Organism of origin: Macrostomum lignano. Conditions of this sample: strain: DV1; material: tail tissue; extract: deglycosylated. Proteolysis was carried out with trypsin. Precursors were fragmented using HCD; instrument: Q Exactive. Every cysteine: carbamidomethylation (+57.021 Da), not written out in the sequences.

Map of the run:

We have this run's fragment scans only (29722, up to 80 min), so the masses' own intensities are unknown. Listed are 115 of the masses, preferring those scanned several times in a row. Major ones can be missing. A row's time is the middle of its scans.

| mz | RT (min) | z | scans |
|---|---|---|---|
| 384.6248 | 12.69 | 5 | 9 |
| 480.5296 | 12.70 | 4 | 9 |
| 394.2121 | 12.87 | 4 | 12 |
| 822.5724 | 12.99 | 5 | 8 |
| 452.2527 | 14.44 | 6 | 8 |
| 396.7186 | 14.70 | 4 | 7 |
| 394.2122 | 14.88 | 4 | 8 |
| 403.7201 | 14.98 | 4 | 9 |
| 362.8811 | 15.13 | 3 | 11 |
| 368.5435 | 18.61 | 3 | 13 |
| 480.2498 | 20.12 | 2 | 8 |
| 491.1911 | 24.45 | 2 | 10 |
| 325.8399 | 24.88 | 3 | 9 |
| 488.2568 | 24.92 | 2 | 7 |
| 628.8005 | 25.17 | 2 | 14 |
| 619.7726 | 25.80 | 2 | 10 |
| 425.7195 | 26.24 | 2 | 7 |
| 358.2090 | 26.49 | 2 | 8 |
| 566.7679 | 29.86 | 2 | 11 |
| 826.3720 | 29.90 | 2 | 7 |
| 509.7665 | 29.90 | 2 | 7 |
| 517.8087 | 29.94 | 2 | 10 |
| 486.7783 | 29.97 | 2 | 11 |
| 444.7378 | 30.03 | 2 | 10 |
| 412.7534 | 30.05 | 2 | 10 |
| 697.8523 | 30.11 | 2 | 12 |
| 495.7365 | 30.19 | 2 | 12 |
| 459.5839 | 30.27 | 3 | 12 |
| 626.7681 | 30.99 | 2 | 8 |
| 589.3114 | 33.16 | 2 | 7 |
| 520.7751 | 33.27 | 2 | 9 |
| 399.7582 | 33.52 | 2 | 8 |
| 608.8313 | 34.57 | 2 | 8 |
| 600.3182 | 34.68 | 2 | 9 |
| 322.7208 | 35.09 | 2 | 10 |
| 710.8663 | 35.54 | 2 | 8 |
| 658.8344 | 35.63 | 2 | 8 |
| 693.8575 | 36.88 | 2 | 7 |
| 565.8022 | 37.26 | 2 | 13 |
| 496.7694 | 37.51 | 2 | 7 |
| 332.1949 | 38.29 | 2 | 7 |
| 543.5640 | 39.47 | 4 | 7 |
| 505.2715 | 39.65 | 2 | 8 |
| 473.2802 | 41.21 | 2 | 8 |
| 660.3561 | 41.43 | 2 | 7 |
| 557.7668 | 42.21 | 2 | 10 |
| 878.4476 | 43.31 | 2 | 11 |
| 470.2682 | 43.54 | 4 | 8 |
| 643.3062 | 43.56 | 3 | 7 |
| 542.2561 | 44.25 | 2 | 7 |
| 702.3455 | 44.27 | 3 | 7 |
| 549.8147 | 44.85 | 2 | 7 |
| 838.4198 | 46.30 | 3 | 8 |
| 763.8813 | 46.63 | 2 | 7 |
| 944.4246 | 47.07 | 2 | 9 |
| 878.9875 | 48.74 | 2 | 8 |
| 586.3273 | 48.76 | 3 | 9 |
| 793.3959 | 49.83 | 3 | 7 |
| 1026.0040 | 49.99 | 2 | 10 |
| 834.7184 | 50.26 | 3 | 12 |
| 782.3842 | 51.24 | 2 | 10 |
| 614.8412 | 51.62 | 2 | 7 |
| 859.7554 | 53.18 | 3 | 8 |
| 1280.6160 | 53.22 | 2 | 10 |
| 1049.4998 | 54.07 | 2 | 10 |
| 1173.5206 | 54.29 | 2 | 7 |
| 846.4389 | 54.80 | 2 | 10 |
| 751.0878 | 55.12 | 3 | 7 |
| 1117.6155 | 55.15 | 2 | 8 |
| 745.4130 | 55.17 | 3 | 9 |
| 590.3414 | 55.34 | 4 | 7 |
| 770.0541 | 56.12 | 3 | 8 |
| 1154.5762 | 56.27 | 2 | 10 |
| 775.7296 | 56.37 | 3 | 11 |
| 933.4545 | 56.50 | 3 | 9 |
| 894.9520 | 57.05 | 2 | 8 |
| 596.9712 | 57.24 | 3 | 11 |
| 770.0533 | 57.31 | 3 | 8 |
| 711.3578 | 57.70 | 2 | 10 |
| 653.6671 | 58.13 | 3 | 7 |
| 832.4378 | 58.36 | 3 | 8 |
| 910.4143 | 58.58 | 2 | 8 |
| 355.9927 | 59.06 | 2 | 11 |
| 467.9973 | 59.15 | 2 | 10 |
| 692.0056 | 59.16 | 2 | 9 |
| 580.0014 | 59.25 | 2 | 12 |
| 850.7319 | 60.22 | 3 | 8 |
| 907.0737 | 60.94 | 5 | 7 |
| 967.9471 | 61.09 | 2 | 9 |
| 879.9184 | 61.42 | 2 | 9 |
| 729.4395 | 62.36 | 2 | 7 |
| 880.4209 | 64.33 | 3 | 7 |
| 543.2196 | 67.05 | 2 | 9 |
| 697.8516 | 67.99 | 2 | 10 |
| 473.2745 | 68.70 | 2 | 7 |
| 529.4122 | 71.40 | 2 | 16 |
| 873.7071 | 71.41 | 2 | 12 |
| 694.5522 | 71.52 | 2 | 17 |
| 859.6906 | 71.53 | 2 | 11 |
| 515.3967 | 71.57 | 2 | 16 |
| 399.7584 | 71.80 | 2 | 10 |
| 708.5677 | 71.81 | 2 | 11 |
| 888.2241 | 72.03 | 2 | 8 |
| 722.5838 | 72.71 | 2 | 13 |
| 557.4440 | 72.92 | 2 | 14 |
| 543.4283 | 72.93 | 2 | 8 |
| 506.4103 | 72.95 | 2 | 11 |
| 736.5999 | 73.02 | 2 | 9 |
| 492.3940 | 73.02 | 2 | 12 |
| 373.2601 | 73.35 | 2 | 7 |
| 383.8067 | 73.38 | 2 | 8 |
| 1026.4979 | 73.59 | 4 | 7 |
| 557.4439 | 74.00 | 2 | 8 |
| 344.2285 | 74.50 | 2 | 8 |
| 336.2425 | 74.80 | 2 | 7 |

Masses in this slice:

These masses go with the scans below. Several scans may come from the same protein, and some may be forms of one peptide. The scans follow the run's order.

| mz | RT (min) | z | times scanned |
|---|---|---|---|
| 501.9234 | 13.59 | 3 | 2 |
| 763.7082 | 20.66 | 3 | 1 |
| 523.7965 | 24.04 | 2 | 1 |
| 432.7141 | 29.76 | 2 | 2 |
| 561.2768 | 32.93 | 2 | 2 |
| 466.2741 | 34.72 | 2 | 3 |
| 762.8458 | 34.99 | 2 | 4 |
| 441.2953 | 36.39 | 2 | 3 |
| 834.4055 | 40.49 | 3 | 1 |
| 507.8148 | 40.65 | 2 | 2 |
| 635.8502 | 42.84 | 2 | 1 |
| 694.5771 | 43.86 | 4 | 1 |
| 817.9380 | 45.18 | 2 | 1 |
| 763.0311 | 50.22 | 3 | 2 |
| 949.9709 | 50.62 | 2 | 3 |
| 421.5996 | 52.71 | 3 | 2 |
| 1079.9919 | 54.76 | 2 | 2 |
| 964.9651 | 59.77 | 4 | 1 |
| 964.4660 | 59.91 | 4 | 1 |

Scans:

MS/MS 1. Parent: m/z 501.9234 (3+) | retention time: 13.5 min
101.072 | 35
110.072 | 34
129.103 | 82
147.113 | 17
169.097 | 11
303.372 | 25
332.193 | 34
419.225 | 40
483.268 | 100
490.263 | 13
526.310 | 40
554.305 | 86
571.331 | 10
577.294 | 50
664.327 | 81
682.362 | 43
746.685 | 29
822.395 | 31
Assignments:
imm(Q) 101.072
y1-H2O 129.103
y1 147.113
internal-PA 169.097
y4 332.193
y5 419.225
b5 483.268
y6 490.263
a6 526.310
b6 554.305
y7 577.294
y8 664.327
b7 682.362
y10 822.395
Putative peptide: RPASAAQSASSASGGAK, 0.99

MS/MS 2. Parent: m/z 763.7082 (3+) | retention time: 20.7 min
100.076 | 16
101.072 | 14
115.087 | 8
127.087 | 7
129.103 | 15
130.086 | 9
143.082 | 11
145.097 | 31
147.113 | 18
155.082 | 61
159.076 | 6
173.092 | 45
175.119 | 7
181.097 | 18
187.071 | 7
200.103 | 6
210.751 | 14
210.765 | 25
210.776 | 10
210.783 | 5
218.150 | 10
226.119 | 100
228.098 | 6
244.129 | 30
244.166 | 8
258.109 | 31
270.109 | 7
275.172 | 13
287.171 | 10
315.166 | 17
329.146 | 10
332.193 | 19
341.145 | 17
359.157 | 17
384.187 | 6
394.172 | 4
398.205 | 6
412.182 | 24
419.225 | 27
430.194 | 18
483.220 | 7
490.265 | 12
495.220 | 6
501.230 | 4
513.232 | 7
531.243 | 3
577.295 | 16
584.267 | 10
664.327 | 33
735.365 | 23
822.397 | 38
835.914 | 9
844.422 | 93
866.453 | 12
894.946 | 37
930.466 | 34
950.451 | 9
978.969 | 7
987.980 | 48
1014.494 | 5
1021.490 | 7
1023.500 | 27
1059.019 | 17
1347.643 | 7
Relative to scan 1, this peptide measures about 785.35 Da heavier. Recurring here: scan 1's y1, y4, y5, y6, y7, y8 and y10.
Assignments:
imm(Q) 101.072
internal-AA-CO 115.087
y1-H2O 129.103
y1-NH3 130.086
internal-AA 143.082
a2 145.097
y1 147.113
b2-H2O 155.082
internal-AS 159.076
b2 173.092
internal-AD 187.071
internal-AQ 200.103
y2 218.150
b3-H2O 226.119
b3 244.129
internal-AAD 258.109
y3 275.172
a4 287.171
b4 315.166
internal-AADA 329.146
y4 332.193
internal-TAAD 359.157
internal-PASAA 398.205
b5-H2O 412.182
y5 419.225
b5 430.194
b6-H2O 483.220
y6 490.265
b6 501.230
y7 577.295
b7-H2O 584.267
y8 664.327
y9 735.365
y10 822.397
y19-NH3^2+ 835.914
y19^2+ 844.422
y20^2+ 894.946
y21^2+ 930.466
y11 950.451
y22-H2O^2+ 978.969
y22^2+ 987.980
y23-H2O^2+ 1014.494
y12 1021.490
y23^2+ 1023.500
y24^2+ 1059.019
y16 1347.643
Putative peptide: ATAADATPSRPASAAQSASSASGGAK, 0.99

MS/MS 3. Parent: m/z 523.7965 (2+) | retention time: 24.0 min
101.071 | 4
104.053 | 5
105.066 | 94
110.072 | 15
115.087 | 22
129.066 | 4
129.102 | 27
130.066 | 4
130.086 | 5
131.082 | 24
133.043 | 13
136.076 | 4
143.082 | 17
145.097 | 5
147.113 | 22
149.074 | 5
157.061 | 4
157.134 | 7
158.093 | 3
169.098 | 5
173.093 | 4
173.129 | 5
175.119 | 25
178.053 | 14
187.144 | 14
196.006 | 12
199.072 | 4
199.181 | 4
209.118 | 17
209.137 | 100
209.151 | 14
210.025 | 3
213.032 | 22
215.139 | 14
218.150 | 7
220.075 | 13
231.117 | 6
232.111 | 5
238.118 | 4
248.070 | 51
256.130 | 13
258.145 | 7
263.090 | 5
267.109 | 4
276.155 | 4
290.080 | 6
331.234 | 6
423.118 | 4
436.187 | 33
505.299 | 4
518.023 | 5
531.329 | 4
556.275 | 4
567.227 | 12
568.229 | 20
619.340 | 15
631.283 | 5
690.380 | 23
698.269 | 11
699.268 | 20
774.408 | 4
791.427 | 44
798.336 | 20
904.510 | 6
Assignments:
a2 115.087
y1-H2O 129.102
y1-NH3 130.086
b2 143.082
y1 147.113
y2 218.150
y3 331.234
y5 505.299
y6 619.340
y7 690.380
y8 791.427
y9 904.510
Putative peptide: AAITANSSLAK, 0.99

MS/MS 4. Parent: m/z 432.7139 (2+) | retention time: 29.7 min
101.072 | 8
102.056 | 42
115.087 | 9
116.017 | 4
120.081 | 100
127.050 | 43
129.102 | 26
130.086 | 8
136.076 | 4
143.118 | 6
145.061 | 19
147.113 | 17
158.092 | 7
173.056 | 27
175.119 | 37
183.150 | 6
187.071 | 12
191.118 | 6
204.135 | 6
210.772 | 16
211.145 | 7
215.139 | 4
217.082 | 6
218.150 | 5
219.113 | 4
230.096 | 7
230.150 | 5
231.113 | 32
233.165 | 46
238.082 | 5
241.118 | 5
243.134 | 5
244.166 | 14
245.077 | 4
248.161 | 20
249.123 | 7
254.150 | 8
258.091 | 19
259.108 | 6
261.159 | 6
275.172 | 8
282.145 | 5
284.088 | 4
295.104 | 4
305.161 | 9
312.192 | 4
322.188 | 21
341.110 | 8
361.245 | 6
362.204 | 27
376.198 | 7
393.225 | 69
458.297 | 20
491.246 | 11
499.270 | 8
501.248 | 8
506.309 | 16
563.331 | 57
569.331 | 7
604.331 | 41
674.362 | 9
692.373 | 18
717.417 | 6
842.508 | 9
Assignments:
imm(E) 102.056
imm(F) 120.081
a2 145.061
y1-NH3 158.092
b2 173.056
y1 175.119
internal-EG 187.071
internal-AF-CO 191.118
internal-DE-CO 217.082
internal-AF 219.113
internal-DE 245.077
b3-H2O 284.088
y2-NH3 305.161
y2 322.188
b4-H2O 341.110
y3-NH3 376.198
y3 393.225
y4 506.309
y5 563.331
y6-H2O 674.362
y6 692.373
Putative peptide: GDEGIAFR, 0.99

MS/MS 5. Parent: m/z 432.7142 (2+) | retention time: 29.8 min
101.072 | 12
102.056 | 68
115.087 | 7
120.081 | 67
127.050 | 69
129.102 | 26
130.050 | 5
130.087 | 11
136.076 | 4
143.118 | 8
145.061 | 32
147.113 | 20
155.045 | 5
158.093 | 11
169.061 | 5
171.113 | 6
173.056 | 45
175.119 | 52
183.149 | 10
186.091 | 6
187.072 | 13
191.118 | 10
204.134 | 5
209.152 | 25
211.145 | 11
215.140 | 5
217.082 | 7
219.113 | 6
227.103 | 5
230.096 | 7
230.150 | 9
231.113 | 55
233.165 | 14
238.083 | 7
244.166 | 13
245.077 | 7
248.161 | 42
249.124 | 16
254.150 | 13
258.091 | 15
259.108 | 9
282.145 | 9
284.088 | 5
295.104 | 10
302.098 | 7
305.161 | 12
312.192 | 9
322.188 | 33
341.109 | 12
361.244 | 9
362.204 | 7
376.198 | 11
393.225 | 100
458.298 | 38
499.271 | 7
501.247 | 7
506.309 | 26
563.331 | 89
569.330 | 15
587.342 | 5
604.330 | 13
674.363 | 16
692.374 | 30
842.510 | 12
The same precursor as scan 4 and at about the same time. Shared peaks include scan 4's b2, y1, y2, y3, y4, y5 and y6.
Assignments:
imm(E) 102.056
imm(F) 120.081
internal-GI-CO 143.118
a2 145.061
b2-H2O 155.045
y1-NH3 158.093
internal-EG-H2O 169.061
internal-GI 171.113
b2 173.056
y1 175.119
internal-EG 187.072
internal-AF-CO 191.118
internal-DE-CO 217.082
internal-AF 219.113
internal-DE 245.077
b3-H2O 284.088
b3 302.098
y2-NH3 305.161
y2 322.188
b4-H2O 341.109
y3-NH3 376.198
y3 393.225
y4 506.309
y5 563.331
y6-H2O 674.363
y6 692.374
Putative peptide: GDEGIAFR, 0.99

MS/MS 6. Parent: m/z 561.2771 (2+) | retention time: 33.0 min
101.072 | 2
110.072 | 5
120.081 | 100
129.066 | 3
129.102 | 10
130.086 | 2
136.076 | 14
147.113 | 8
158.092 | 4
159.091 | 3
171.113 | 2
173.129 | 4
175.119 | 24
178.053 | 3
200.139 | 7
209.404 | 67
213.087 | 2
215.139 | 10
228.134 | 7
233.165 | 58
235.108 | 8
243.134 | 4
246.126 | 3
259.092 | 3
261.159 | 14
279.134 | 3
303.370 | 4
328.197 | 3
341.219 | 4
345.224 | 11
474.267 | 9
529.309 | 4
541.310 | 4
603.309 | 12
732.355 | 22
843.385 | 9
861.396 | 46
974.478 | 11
Assignments:
imm(F) 120.081
y1-NH3 158.092
internal-GI 171.113
y1 175.119
internal-LE-CO 215.139
a2 233.165
internal-LE 243.134
internal-EE 259.092
b2 261.159
y3-NH3 328.197
y3 345.224
y4 474.267
y5 603.309
y6 732.355
y7-H2O 843.385
y7 861.396
y8 974.478
Putative peptide: FLEEEEGIR, 0.99

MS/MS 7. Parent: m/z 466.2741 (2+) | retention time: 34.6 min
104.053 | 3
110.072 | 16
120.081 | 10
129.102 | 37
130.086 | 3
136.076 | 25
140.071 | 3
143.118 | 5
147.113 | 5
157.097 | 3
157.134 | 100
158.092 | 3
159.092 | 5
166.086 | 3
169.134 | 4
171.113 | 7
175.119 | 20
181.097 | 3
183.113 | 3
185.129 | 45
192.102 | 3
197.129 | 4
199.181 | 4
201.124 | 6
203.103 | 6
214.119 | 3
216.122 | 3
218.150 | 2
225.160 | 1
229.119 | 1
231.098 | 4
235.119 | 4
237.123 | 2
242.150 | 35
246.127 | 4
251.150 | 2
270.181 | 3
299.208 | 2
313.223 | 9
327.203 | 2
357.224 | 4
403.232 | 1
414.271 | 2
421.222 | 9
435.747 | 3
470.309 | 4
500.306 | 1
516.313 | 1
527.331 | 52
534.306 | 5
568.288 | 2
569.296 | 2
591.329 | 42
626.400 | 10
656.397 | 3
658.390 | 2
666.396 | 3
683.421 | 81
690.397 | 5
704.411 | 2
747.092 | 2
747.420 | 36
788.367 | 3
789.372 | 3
Assignments:
imm(M) 104.053
internal-GV-CO 129.102
internal-LG-CO 143.118
internal-GV 157.097
a2 157.134
y1-NH3 158.092
internal-LG 171.113
y1 175.119
b2 185.129
internal-GVG 214.119
b3 242.150
internal-LGV 270.181
internal-LGVG 327.203
y3-CH4SO 357.224
y3 421.222
y4-CH4SO 470.309
y5-CH4SO 527.331
y4 534.306
y5 591.329
y6-CH4SO 626.400
y7-CH4SO 683.421
y6 690.397
y7 747.420
Putative peptide: ALGVGLVM(ox)R, 0.99

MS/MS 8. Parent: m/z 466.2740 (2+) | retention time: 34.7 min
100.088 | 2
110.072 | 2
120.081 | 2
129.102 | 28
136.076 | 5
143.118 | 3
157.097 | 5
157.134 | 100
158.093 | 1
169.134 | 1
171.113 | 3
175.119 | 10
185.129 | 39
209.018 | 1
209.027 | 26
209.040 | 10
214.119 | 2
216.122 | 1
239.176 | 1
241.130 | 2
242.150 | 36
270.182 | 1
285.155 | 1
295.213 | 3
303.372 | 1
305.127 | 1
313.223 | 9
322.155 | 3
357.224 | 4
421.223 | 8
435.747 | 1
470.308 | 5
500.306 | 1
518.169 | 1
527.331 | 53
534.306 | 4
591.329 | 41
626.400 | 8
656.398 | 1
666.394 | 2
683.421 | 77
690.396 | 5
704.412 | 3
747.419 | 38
Same precursor as scan 7 and at about the same time. The peaks in common include that scan's b2, b3, y1, y3, y4, y5, y6 and y7.
Assignments:
internal-GV-CO 129.102
internal-LG-CO 143.118
internal-GV 157.097
a2 157.134
y1-NH3 158.093
internal-LG 171.113
y1 175.119
b2 185.129
internal-GVG 214.119
b3 242.150
internal-LGV 270.182
y2-NH3 305.127
y2 322.155
y3-CH4SO 357.224
y3 421.223
y4-CH4SO 470.308
y5-CH4SO 527.331
y4 534.306
y5 591.329
y6-CH4SO 626.400
y7-CH4SO 683.421
y6 690.396
y7 747.419
Putative peptide: ALGVGLVM(ox)R, 0.99

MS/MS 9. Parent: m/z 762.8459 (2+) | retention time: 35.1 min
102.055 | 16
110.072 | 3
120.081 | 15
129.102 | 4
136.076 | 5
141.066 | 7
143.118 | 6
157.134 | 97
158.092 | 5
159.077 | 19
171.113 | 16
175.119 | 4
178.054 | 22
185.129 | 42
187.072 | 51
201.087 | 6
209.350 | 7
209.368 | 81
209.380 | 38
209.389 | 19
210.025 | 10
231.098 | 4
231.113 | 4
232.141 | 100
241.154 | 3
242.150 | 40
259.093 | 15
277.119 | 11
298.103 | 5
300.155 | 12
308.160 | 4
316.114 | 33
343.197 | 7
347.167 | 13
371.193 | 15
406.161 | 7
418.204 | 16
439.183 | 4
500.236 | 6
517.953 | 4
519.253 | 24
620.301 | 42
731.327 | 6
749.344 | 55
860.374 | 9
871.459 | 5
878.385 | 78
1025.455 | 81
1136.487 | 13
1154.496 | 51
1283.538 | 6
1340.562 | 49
Assignments:
imm(E) 102.055
imm(F) 120.081
internal-LG-CO 143.118
a2 157.134
y1-NH3 158.092
internal-GE-CO 159.077
internal-LG 171.113
y1 175.119
b2 185.129
internal-GE 187.072
internal-ET 231.098
y2 232.141
b3 242.150
internal-EE 259.093
internal-EF 277.119
internal-GEE-H2O 298.103
internal-LGE 300.155
internal-GEE 316.114
a4 343.197
y3 347.167
b4 371.193
internal-EEF 406.161
y4 418.204
b5 500.236
y5 519.253
y6 620.301
y7-H2O 731.327
y7 749.344
y8-H2O 860.374
y8 878.385
y9 1025.455
y10-H2O 1136.487
y10 1154.496
y11 1283.538
y12 1340.562
Putative peptide: ALGEEFEETTADGR, 0.99

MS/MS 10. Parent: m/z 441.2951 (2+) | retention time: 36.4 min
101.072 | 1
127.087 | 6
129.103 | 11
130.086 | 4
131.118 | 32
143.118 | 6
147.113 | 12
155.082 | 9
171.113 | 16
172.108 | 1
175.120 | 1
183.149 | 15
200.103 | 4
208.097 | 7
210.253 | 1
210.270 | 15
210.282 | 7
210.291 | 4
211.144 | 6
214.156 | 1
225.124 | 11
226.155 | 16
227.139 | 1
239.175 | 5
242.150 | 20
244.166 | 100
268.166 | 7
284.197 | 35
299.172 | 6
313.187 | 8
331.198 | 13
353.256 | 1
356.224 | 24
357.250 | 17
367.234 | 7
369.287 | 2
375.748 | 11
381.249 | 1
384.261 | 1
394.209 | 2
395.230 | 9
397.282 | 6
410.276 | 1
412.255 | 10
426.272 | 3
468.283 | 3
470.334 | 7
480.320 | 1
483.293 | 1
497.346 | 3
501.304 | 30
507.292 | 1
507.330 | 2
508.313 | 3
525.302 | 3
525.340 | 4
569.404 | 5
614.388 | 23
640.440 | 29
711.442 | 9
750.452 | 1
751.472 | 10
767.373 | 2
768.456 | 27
Assignments:
imm(Q) 101.072
y1-H2O 129.103
y1-NH3 130.086
a2 143.118
y1 147.113
b2 171.113
y2-H2O 226.155
y2-NH3 227.139
y2 244.166
b3 299.172
y3 357.250
a4 384.261
b4-NH3 395.230
b4 412.255
y4 470.334
a5 497.346
b5-H2O 507.330
b5-NH3 508.313
b5 525.340
Putative peptide: GLQLLLPK, 0.45 / GLQLLPLK, 0.20
These differ by one swap of neighbours.

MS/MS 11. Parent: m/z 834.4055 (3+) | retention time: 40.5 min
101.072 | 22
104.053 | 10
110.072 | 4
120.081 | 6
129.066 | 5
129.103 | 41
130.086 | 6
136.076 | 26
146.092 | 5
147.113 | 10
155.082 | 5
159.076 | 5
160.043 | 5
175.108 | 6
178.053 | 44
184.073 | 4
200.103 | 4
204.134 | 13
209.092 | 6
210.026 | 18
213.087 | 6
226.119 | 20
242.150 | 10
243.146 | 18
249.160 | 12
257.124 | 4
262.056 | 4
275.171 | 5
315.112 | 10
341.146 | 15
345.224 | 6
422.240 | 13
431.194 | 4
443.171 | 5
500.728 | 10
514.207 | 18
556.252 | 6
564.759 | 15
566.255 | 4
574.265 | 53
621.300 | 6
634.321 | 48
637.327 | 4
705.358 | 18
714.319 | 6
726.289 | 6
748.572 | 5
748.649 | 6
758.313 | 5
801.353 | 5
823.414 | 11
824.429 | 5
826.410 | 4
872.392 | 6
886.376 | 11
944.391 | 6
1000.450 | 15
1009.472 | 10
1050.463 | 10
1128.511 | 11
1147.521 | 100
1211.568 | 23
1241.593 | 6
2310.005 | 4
Assignments:
imm(Q) 101.072
imm(M) 104.053
imm(F) 120.081
internal-AG 129.066
y1-H2O 129.103
y1-NH3 130.086
y1 147.113
internal-PG 155.082
internal-SA 159.076
internal-AQ 200.103
y2 204.134
internal-PD 213.087
b2-NH3 226.119
internal-QL 242.150
b2 243.146
internal-QQ 257.124
y3 275.171
internal-PGC 315.112
internal-PDQ 341.146
y4 422.240
internal-APDF 431.194
internal-PGCQ 443.171
b9^2+ 500.728
internal-PGCQA 514.207
b10^2+ 564.759
b5-NH3 566.255
y11^2+ 574.265
b11^2+ 621.300
y6 634.321
y7 705.358
b6 714.319
b7 801.353
b8 872.392
b9 1000.450
y10 1050.463
b10 1128.511
y11 1147.521
b11 1241.593
Putative peptide: NKPDQMSAQQLLPGCQAPDFAGK, 0.99

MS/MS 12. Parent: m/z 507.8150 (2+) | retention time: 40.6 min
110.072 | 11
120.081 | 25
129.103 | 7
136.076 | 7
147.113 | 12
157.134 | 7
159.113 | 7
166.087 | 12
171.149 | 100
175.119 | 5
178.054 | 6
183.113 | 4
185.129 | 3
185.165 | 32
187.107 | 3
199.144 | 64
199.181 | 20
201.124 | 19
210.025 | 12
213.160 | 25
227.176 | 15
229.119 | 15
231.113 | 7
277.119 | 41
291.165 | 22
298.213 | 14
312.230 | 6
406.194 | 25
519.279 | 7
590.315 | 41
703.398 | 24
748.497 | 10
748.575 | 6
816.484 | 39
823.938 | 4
Assignments:
y1-H2O 129.103
y1 147.113
internal-LA-CO 157.134
a2 171.149
internal-LA 185.129
internal-VL-CO 185.165
b2 199.144
internal-LL-CO 199.181
internal-ID-CO 201.124
internal-VL 213.160
internal-LL 227.176
internal-ID 229.119
y3 291.165
internal-LLA 298.213
b3 312.230
y4 406.194
y5 519.279
y6 590.315
y7 703.398
y8 816.484
Putative peptide: VVLLAIDGSK, 0.99

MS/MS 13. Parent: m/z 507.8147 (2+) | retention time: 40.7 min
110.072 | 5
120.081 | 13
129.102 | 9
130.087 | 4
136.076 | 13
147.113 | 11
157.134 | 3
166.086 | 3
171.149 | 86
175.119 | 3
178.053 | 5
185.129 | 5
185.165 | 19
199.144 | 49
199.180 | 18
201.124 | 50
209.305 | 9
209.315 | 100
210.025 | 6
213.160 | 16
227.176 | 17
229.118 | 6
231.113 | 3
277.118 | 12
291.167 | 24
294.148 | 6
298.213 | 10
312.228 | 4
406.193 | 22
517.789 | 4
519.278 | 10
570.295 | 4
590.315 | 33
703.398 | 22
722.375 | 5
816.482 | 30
The same precursor as scan 12 and at about the same time. Shared peaks include scan 12's b3, y1, y3, y4, y5, y6, y7 and y8.
Assignments:
y1-H2O 129.102
y1-NH3 130.087
y1 147.113
internal-LA-CO 157.134
a2 171.149
internal-LA 185.129
internal-VL-CO 185.165
b2 199.144
internal-LL-CO 199.180
internal-ID-CO 201.124
internal-VL 213.160
internal-LL 227.176
internal-ID 229.118
y3 291.167
internal-LLA 298.213
b3 312.228
y4 406.193
y5 519.278
y6 590.315
y7 703.398
y8 816.482
Putative peptide: VVLLAIDGSK, 0.99

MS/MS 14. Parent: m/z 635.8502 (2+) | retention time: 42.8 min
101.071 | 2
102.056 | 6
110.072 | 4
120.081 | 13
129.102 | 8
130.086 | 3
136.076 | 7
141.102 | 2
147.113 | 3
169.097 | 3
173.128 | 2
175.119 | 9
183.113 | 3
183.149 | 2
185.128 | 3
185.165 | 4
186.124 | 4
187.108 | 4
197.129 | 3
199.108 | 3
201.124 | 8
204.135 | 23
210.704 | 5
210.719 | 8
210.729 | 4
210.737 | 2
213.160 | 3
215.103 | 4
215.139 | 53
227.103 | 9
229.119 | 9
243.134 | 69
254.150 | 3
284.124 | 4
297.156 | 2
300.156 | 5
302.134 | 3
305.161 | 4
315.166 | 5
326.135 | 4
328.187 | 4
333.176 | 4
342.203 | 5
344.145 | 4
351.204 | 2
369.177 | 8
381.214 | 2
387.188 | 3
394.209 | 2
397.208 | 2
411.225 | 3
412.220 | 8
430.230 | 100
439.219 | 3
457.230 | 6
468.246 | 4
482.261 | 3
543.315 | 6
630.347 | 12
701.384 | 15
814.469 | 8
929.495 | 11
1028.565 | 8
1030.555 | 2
Assignments:
imm(E) 102.056
y1-H2O 129.102
y1-NH3 130.086
y1 147.113
internal-SI-CO 173.128
internal-SI-H2O 183.113
internal-LA 185.128
y2-H2O 186.124
y2-NH3 187.108
internal-PE-CO 199.108
internal-SI 201.124
y2 204.135
internal-VD 215.103
a2 215.139
internal-PE 227.103
internal-EV 229.119
b2 243.134
internal-PEG 284.124
internal-DLA 300.156
y3-H2O 315.166
internal-EVD-H2O 326.135
internal-VDL 328.187
y3 333.176
b3 342.203
internal-EVD 344.145
internal-DLAS 387.188
internal-IPEG 397.208
y4-H2O 412.220
y4 430.230
b4-H2O 439.219
b4 457.230
y5 543.315
y6 630.347
y7 701.384
y8 814.469
y9 929.495
y10 1028.565
Putative peptide: LEVDLASIPEGK, 0.99

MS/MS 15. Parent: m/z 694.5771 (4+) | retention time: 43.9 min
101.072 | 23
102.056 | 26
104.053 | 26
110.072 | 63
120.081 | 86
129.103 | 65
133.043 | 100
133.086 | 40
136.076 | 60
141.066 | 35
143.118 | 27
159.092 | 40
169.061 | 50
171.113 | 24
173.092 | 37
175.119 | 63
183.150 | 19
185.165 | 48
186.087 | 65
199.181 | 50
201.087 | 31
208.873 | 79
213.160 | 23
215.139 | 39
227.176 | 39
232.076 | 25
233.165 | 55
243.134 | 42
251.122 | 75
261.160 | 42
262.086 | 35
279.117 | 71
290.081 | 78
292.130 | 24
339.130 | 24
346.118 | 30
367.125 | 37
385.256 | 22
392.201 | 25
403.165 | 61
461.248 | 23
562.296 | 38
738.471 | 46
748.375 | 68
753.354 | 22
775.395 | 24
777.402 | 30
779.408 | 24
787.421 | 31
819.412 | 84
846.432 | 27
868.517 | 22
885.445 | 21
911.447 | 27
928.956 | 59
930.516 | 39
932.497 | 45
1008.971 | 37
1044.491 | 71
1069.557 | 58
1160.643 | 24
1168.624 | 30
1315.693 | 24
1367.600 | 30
Assignments:
imm(E) 102.056
imm(H) 110.072
imm(F) 120.081
imm(C(cam)) 133.043
imm(W) 159.092
b2-NH3 169.061
y1 175.119
b2 186.087
b3 346.118
internal-CEL 403.165
y4 461.248
y5 562.296
y6 748.375
y13^2+ 777.402
y7 819.412
y15^2+ 885.445
y16^2+ 928.956
y8 932.497
y17^2+ 1008.971
y18^2+ 1044.491
y9 1069.557
y10 1168.624
y11 1315.693
Putative peptide: ANCELVACSTDTHFVHLAWTNTAR isolated at M+1, 0.99

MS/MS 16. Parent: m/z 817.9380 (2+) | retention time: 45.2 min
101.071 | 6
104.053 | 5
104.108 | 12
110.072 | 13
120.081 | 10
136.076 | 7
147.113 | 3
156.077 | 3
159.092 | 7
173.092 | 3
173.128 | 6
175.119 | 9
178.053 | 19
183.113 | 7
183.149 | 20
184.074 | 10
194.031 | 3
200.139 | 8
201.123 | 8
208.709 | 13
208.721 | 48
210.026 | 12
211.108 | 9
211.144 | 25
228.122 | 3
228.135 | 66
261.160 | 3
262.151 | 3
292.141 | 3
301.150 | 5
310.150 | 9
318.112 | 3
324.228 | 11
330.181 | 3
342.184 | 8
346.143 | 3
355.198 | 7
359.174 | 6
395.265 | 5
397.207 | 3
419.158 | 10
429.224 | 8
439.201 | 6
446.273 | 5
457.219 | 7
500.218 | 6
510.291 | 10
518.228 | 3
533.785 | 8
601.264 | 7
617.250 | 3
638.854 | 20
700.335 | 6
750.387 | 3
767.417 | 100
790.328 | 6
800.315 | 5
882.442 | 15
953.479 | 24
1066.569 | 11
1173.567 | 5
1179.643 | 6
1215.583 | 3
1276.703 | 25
Assignments:
imm(M) 104.053
imm(H) 110.072
internal-IS-CO 173.128
y1 175.119
internal-IS-H2O 183.113
internal-PL-CO 183.149
a2 200.139
internal-IS 201.123
b2-NH3 211.108
internal-PL 211.144
b2 228.135
y2 262.151
internal-PLL 324.228
internal-MPL 342.184
b3 359.174
internal-PLLA 395.265
internal-LADP 397.207
b4-NH3 439.201
y4 446.273
internal-PLLAD 510.291
y10^2+ 533.785
y12^2+ 638.854
y7-NH3 750.387
y7 767.417
y8 882.442
y9 953.479
y10 1066.569
y11 1179.643
y12 1276.703
Putative peptide: LNMPLLADPSHAISR, 0.99

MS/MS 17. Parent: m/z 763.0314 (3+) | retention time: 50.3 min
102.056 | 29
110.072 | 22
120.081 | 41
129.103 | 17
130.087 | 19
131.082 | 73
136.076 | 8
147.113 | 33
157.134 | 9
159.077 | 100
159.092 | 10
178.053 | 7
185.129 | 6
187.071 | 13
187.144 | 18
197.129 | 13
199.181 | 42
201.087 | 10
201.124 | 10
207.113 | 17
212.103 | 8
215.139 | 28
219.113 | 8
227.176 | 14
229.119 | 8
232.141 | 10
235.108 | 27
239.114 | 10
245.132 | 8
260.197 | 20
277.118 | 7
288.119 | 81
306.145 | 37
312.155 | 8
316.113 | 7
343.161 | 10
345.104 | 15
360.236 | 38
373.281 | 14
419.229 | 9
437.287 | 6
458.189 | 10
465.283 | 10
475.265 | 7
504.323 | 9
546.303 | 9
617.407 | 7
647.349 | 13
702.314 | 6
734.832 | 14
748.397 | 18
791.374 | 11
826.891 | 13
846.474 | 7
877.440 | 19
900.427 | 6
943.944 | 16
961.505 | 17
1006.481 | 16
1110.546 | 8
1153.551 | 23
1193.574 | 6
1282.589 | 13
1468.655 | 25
Assignments:
imm(E) 102.056
imm(F) 120.081
y1-H2O 129.103
y1-NH3 130.087
a2 131.082
y1 147.113
internal-AL-CO 157.134
b2 159.077
internal-AL 185.129
internal-GE 187.071
internal-AE 201.087
internal-IS 201.124
internal-SF-CO 207.113
internal-FA 219.113
internal-SF 235.108
internal-EF 277.118
b3 288.119
internal-SFA 306.145
internal-GEE 316.113
y3 360.236
internal-ISFA 419.229
y4 475.265
y5 546.303
y6 647.349
y13^2+ 734.832
y7 748.397
y14^2+ 791.374
y15^2+ 826.891
y8 877.440
y16^2+ 900.427
y17^2+ 943.944
y9 1006.481
y10 1153.551
y11 1282.589
y13 1468.655
Putative peptide: SAEISFALGEEFEETTADGRK, 0.99

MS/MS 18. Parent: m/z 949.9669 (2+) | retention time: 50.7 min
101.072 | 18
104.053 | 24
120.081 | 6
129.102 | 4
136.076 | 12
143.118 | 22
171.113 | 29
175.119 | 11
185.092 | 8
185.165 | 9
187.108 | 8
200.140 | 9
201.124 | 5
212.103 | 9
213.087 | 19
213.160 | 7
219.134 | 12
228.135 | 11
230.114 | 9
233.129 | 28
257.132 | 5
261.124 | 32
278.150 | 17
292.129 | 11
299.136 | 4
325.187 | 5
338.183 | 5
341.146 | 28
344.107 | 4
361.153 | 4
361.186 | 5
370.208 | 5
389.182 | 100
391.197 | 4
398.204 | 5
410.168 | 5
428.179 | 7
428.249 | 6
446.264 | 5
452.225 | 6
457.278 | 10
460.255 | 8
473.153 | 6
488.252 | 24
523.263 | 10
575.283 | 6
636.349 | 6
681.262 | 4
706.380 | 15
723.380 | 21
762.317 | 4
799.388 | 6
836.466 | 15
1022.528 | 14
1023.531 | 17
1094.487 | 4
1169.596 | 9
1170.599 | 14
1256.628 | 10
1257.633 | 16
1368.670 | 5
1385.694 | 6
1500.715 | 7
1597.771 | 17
Assignments:
imm(M) 104.053
imm(F) 120.081
imm(Y) 136.076
a2 143.118
b2 171.113
y1 175.119
y2 338.183
y3 452.225
y4 523.263
y5 636.349
y6 723.380
y14^2+ 799.388
y7 836.466
y9 1022.528
y9 iso1 1023.531
y10 1169.596
y11 1256.628
Putative peptide: AVMPDQ(deam)SFADISLANYR, 0.50 / AVMPDQSFADISLANYR isolated at M+1, 0.40
The extra dalton could be deamidation or an isotope peak.

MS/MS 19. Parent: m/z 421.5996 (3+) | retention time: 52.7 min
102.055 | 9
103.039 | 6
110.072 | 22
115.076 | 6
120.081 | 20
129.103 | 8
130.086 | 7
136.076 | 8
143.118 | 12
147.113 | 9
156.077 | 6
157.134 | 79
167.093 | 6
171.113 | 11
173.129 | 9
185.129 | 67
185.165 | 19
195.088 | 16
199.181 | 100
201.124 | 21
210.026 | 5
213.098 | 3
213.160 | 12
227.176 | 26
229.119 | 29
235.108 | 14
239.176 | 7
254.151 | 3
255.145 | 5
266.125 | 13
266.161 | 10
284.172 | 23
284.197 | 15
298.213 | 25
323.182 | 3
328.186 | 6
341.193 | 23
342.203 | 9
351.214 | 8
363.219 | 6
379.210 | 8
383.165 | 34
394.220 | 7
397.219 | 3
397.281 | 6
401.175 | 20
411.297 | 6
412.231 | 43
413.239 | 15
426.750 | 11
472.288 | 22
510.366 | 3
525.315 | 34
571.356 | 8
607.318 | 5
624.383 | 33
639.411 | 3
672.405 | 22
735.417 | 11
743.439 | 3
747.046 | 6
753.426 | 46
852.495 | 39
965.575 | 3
Assignments:
imm(E) 102.055
imm(H) 110.072
y1-H2O 129.103
y1-NH3 130.086
y1 147.113
internal-IA-CO 157.134
internal-GH-CO 167.093
internal-IA 185.129
internal-LV-CO 185.165
internal-GH 195.088
a2 199.181
internal-VE-CO 201.124
internal-LV 213.160
b2 227.176
internal-VE 229.119
internal-AGH 266.125
y2-H2O 266.161
y2 284.172
internal-ALV 284.197
b3 298.213
y3-H2O 323.182
internal-VEV 328.186
y3 341.193
internal-LVE 342.203
internal-LAGH 379.210
y4-H2O 394.220
internal-IALV 397.281
b4 411.297
y4 412.231
internal-ALVE 413.239
y8^2+ 426.750
b5 510.366
y5 525.315
y6 624.383
b6 639.411
y7-H2O 735.417
y7 753.426
y8 852.495
y9 965.575
Putative peptide: LIALVEVLAGHK, 0.99

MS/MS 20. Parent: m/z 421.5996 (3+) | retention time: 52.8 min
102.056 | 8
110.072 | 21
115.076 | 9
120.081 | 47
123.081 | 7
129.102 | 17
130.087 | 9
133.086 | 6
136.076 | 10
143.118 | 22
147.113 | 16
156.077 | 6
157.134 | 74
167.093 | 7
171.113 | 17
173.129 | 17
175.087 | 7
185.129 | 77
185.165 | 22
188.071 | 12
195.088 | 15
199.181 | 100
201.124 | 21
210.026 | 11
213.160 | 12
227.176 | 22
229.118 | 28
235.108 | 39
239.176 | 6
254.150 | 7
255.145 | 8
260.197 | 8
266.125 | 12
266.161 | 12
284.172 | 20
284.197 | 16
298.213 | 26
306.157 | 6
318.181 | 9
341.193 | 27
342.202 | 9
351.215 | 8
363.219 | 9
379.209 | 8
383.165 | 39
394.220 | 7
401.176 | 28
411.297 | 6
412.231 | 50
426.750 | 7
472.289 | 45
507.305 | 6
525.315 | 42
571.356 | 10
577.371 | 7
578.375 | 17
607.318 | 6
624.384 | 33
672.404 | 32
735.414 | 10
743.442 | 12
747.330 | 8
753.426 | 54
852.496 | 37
The same precursor as scan 19 and at about the same time. Recurring here: that scan's y2, y3, y4, y5, y6, y7, y8 and y8^2+.
Assignments:
imm(E) 102.056
imm(H) 110.072
y1-H2O 129.102
y1-NH3 130.087
y1 147.113
a2 199.181
b2 227.176
internal-AGH 266.125
y2-H2O 266.161
y2 284.172
internal-ALV 284.197
b3 298.213
y3 341.193
internal-LVE 342.202
internal-LAGH 379.209
y4-H2O 394.220
b4 411.297
y4 412.231
y8^2+ 426.750
y5 525.315
y6 624.384
y7-H2O 735.414
y7 753.426
y8 852.496
Putative peptide: LIALVEVLAGHK, 0.99

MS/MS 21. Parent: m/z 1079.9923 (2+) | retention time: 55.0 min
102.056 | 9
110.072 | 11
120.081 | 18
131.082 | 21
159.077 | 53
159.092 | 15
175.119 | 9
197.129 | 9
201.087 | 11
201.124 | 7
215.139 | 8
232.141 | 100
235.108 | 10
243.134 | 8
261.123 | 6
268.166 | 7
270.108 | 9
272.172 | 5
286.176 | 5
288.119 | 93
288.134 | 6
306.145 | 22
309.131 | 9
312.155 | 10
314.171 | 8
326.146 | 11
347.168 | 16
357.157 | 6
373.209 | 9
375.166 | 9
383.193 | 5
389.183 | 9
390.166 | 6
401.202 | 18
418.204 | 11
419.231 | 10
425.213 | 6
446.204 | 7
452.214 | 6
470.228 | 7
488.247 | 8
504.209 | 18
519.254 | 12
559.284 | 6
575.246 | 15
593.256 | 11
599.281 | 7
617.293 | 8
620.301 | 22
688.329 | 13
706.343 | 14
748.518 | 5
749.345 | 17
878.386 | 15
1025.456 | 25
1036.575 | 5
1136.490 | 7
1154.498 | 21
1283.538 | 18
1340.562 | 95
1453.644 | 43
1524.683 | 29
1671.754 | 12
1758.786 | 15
Relative to scan 17, this peptide measures about 128.10 Da lighter. The peaks in common include scan 17's b2 and b3. Moved by the same mass: scan 17's y3 to 232.141 (y2 here), y4 to 347.168 (y3 here), y5 to 418.204 (y4 here), y6 to 519.254 (y5 here), y7 to 620.301 (y6 here).
Assignments:
imm(E) 102.056
imm(F) 120.081
a2 131.082
b2 159.077
y1 175.119
internal-AE 201.087
internal-IS 201.124
internal-EI-CO 215.139
y2 232.141
internal-SF 235.108
internal-EI 243.134
b3-H2O 270.108
b3 288.119
internal-SFA-H2O 288.134
internal-SFA 306.145
internal-AEI 314.171
y3 347.168
a4 373.209
b4-H2O 383.193
b4 401.202
y4 418.204
internal-ISFA 419.231
b5-H2O 470.228
y5 519.254
b6-H2O 617.293
y6 620.301
b7-H2O 688.329
b7 706.343
y7 749.345
y8 878.386
y9 1025.456
y10-H2O 1136.490
y10 1154.498
y11 1283.538
y12 1340.562
y13 1453.644
y14 1524.683
y15 1671.754
y16 1758.786
Putative peptide: SAEISFALGEEFEETTADGR, 0.99

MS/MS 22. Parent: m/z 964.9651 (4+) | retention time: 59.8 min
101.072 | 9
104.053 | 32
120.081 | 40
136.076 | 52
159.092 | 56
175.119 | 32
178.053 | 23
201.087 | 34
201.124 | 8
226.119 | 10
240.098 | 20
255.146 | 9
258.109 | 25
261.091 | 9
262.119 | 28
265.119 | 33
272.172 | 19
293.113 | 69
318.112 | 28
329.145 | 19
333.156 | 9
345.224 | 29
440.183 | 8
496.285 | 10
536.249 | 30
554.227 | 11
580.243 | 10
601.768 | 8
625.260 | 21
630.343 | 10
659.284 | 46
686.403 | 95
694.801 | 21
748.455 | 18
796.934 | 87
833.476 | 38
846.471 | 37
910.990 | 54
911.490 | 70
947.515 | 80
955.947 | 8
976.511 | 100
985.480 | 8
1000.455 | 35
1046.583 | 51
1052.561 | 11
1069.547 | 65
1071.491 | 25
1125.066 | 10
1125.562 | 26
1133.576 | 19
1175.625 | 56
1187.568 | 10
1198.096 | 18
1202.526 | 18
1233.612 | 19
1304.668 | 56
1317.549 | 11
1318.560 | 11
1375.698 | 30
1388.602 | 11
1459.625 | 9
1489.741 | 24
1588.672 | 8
Assignments:
imm(Q) 101.072
imm(M) 104.053
imm(W) 159.092
y1 175.119
internal-EA 201.087
internal-PQ 226.119
internal-EQ-H2O 240.098
y2-NH3 255.146
internal-EQ 258.109
internal-ME 261.091
y2 272.172
internal-AMD 318.112
internal-AEQ 329.145
b4 496.285
b9^2+ 536.249
b10^2+ 601.768
y5 630.343
b11^2+ 659.284
b12^2+ 694.801
y13^2+ 796.934
y14^2+ 846.471
y15^2+ 910.990
y15^2+ iso1 911.490
y16^2+ 976.511
y8 985.480
b8 1000.455
y17^2+ 1069.547
b9 1071.491
y18-NH3^2+ 1125.066
y18-NH3^2+ iso1 1125.562
y18^2+ 1133.576
y19^2+ 1198.096
b10 1202.526
y20^2+ 1233.612
b11 1317.549
b11 iso1 1318.560
b12 1388.602
b13 1459.625
b14 1588.672
Putative peptide: RPLENCTEAMDAAEQWMEVPQLIRPEEMINPR isolated at M+3, 0.98

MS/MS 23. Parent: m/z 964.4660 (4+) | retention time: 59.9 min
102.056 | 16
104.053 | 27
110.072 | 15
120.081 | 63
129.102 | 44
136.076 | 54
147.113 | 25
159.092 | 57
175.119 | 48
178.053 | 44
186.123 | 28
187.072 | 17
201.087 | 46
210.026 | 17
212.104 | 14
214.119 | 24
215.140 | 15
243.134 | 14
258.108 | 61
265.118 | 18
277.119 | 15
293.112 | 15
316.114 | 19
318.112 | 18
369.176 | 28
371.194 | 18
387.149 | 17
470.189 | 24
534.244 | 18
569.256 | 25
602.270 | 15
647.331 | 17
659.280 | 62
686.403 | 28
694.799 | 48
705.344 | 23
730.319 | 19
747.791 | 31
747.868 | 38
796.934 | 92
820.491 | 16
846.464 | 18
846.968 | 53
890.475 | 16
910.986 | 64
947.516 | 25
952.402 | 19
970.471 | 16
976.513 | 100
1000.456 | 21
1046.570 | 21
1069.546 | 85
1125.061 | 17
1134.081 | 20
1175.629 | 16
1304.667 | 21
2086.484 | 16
Assignments:
imm(E) 102.056
imm(M) 104.053
imm(W) 159.092
y1 175.119
internal-DAA 258.108
internal-AMD 318.112
y6-H2O^2+ 371.194
internal-DAAE 387.149
b11^2+ 659.280
b12^2+ 694.799
b13^2+ 730.319
y13^2+ 796.934
y14^2+ 846.464
y14^2+ iso1 846.968
y15^2+ 910.986
y16^2+ 976.513
b8 1000.456
y17^2+ 1069.546
y18-NH3^2+ 1125.061
Putative peptide: RPLENCTEAMDAAEQWMEVPQLIRPEEMINPR isolated at M+1, 0.80 / RPLENCTEAMDAAEQ(deam)WMEVPQLIRPEEMINPR, 0.05
The extra dalton could be deamidation or an isotope peak.

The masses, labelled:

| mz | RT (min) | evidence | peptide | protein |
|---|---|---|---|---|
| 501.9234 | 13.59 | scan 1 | RPASAAQSASSASGGAK | Uncharacterized protein (A0A267DYP6) |
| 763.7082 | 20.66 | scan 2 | ATAADATPSRPASAAQSASSASGGAK | Uncharacterized protein (A0A267DYP6) |
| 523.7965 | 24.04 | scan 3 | AAITANSSLAK | Cytochrome b-c1 complex subunit Rieske, mitochondrial (A0A267DPE4) |
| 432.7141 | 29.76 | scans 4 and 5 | GDEGIAFR | Thioredoxin peroxidase (A0A1I8I533) |
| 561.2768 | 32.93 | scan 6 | FLEEEEGIR | Calponin-homology (CH) domain-containing protein (A0A267FWX4) |
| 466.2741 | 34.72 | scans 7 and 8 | ALGVGLVM(ox)R | FABP domain-containing protein (A0A1I8IW94) |
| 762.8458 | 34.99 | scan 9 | ALGEEFEETTADGR | FABP domain-containing protein (A0A1I8IW94) |
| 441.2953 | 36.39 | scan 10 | GLQLLLPK (only a guess) | - |
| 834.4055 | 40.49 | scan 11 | NKPDQMSAQQLLPGCQAPDFAGK | Thioredoxin peroxidase (A0A1I8I533) |
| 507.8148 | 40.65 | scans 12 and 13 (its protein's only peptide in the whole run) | VVLLAIDGSK | UspA domain-containing protein (A0A267FZA7) (rests on one peptide) |
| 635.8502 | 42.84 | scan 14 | LEVDLASIPEGK | Cytochrome b-c1 complex subunit Rieske, mitochondrial (A0A267DPE4) |
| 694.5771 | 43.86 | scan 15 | ANCELVACSTDTHFVHLAWTNTAR isolated at M+1 | Thioredoxin peroxidase (A0A1I8I533) |
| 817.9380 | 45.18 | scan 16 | LNMPLLADPSHAISR | Thioredoxin peroxidase (A0A1I8I533) |
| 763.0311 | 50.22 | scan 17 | SAEISFALGEEFEETTADGRK | FABP domain-containing protein (A0A1I8IW94) |
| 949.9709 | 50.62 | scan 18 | AVMPDQ(deam)SFADISLANYR (uncertain) | Thioredoxin peroxidase (A0A1I8I533) |
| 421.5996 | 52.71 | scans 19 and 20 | LIALVEVLAGHK | Calponin-homology (CH) domain-containing protein (A0A267FWX4) |
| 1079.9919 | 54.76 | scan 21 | SAEISFALGEEFEETTADGR | FABP domain-containing protein (A0A1I8IW94) |
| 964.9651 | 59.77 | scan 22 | RPLENCTEAMDAAEQWMEVPQLIRPEEMINPR isolated at M+3 | Calponin-homology (CH) domain-containing protein (A0A267FWX4) |
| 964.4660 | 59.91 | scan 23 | RPLENCTEAMDAAEQWMEVPQLIRPEEMINPR isolated at M+1 (uncertain) | Calponin-homology (CH) domain-containing protein (A0A267FWX4) |

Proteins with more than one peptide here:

- Scans 1 and 2: 2 peptides of Uncharacterized protein (BOX15_Mlig026072g1, A0A267DYP6). These scans cover residues 99-124 of its 186 residues.
- Scans 3 and 14: 2 peptides of Cytochrome b-c1 complex subunit Rieske, mitochondrial (BOX15_Mlig034383g1, A0A267DPE4). These scans cover residues 7-17 and 156-167 of its 278 residues.
- Scans 4, 5, 11, 15, 16 and 18: 5 peptides of Thioredoxin peroxidase (A0A1I8I533). These scans cover residues 992-1031, 1065-1088, 1096-1110 and 1117-1124 of its 1233 residues.
- Scans 6, 19, 20, 22 and 23: 3 peptides of Calponin-homology (CH) domain-containing protein (BOX15_Mlig032423g3, A0A267FWX4). These scans cover residues 73-84, 108-116 and 218-249 of its 2205 residues.
- Scans 7, 8, 9, 17 and 21: 4 peptides of FABP domain-containing protein (A0A1I8IW94). These scans cover residues 213-221 and 250-270 of its 790 residues.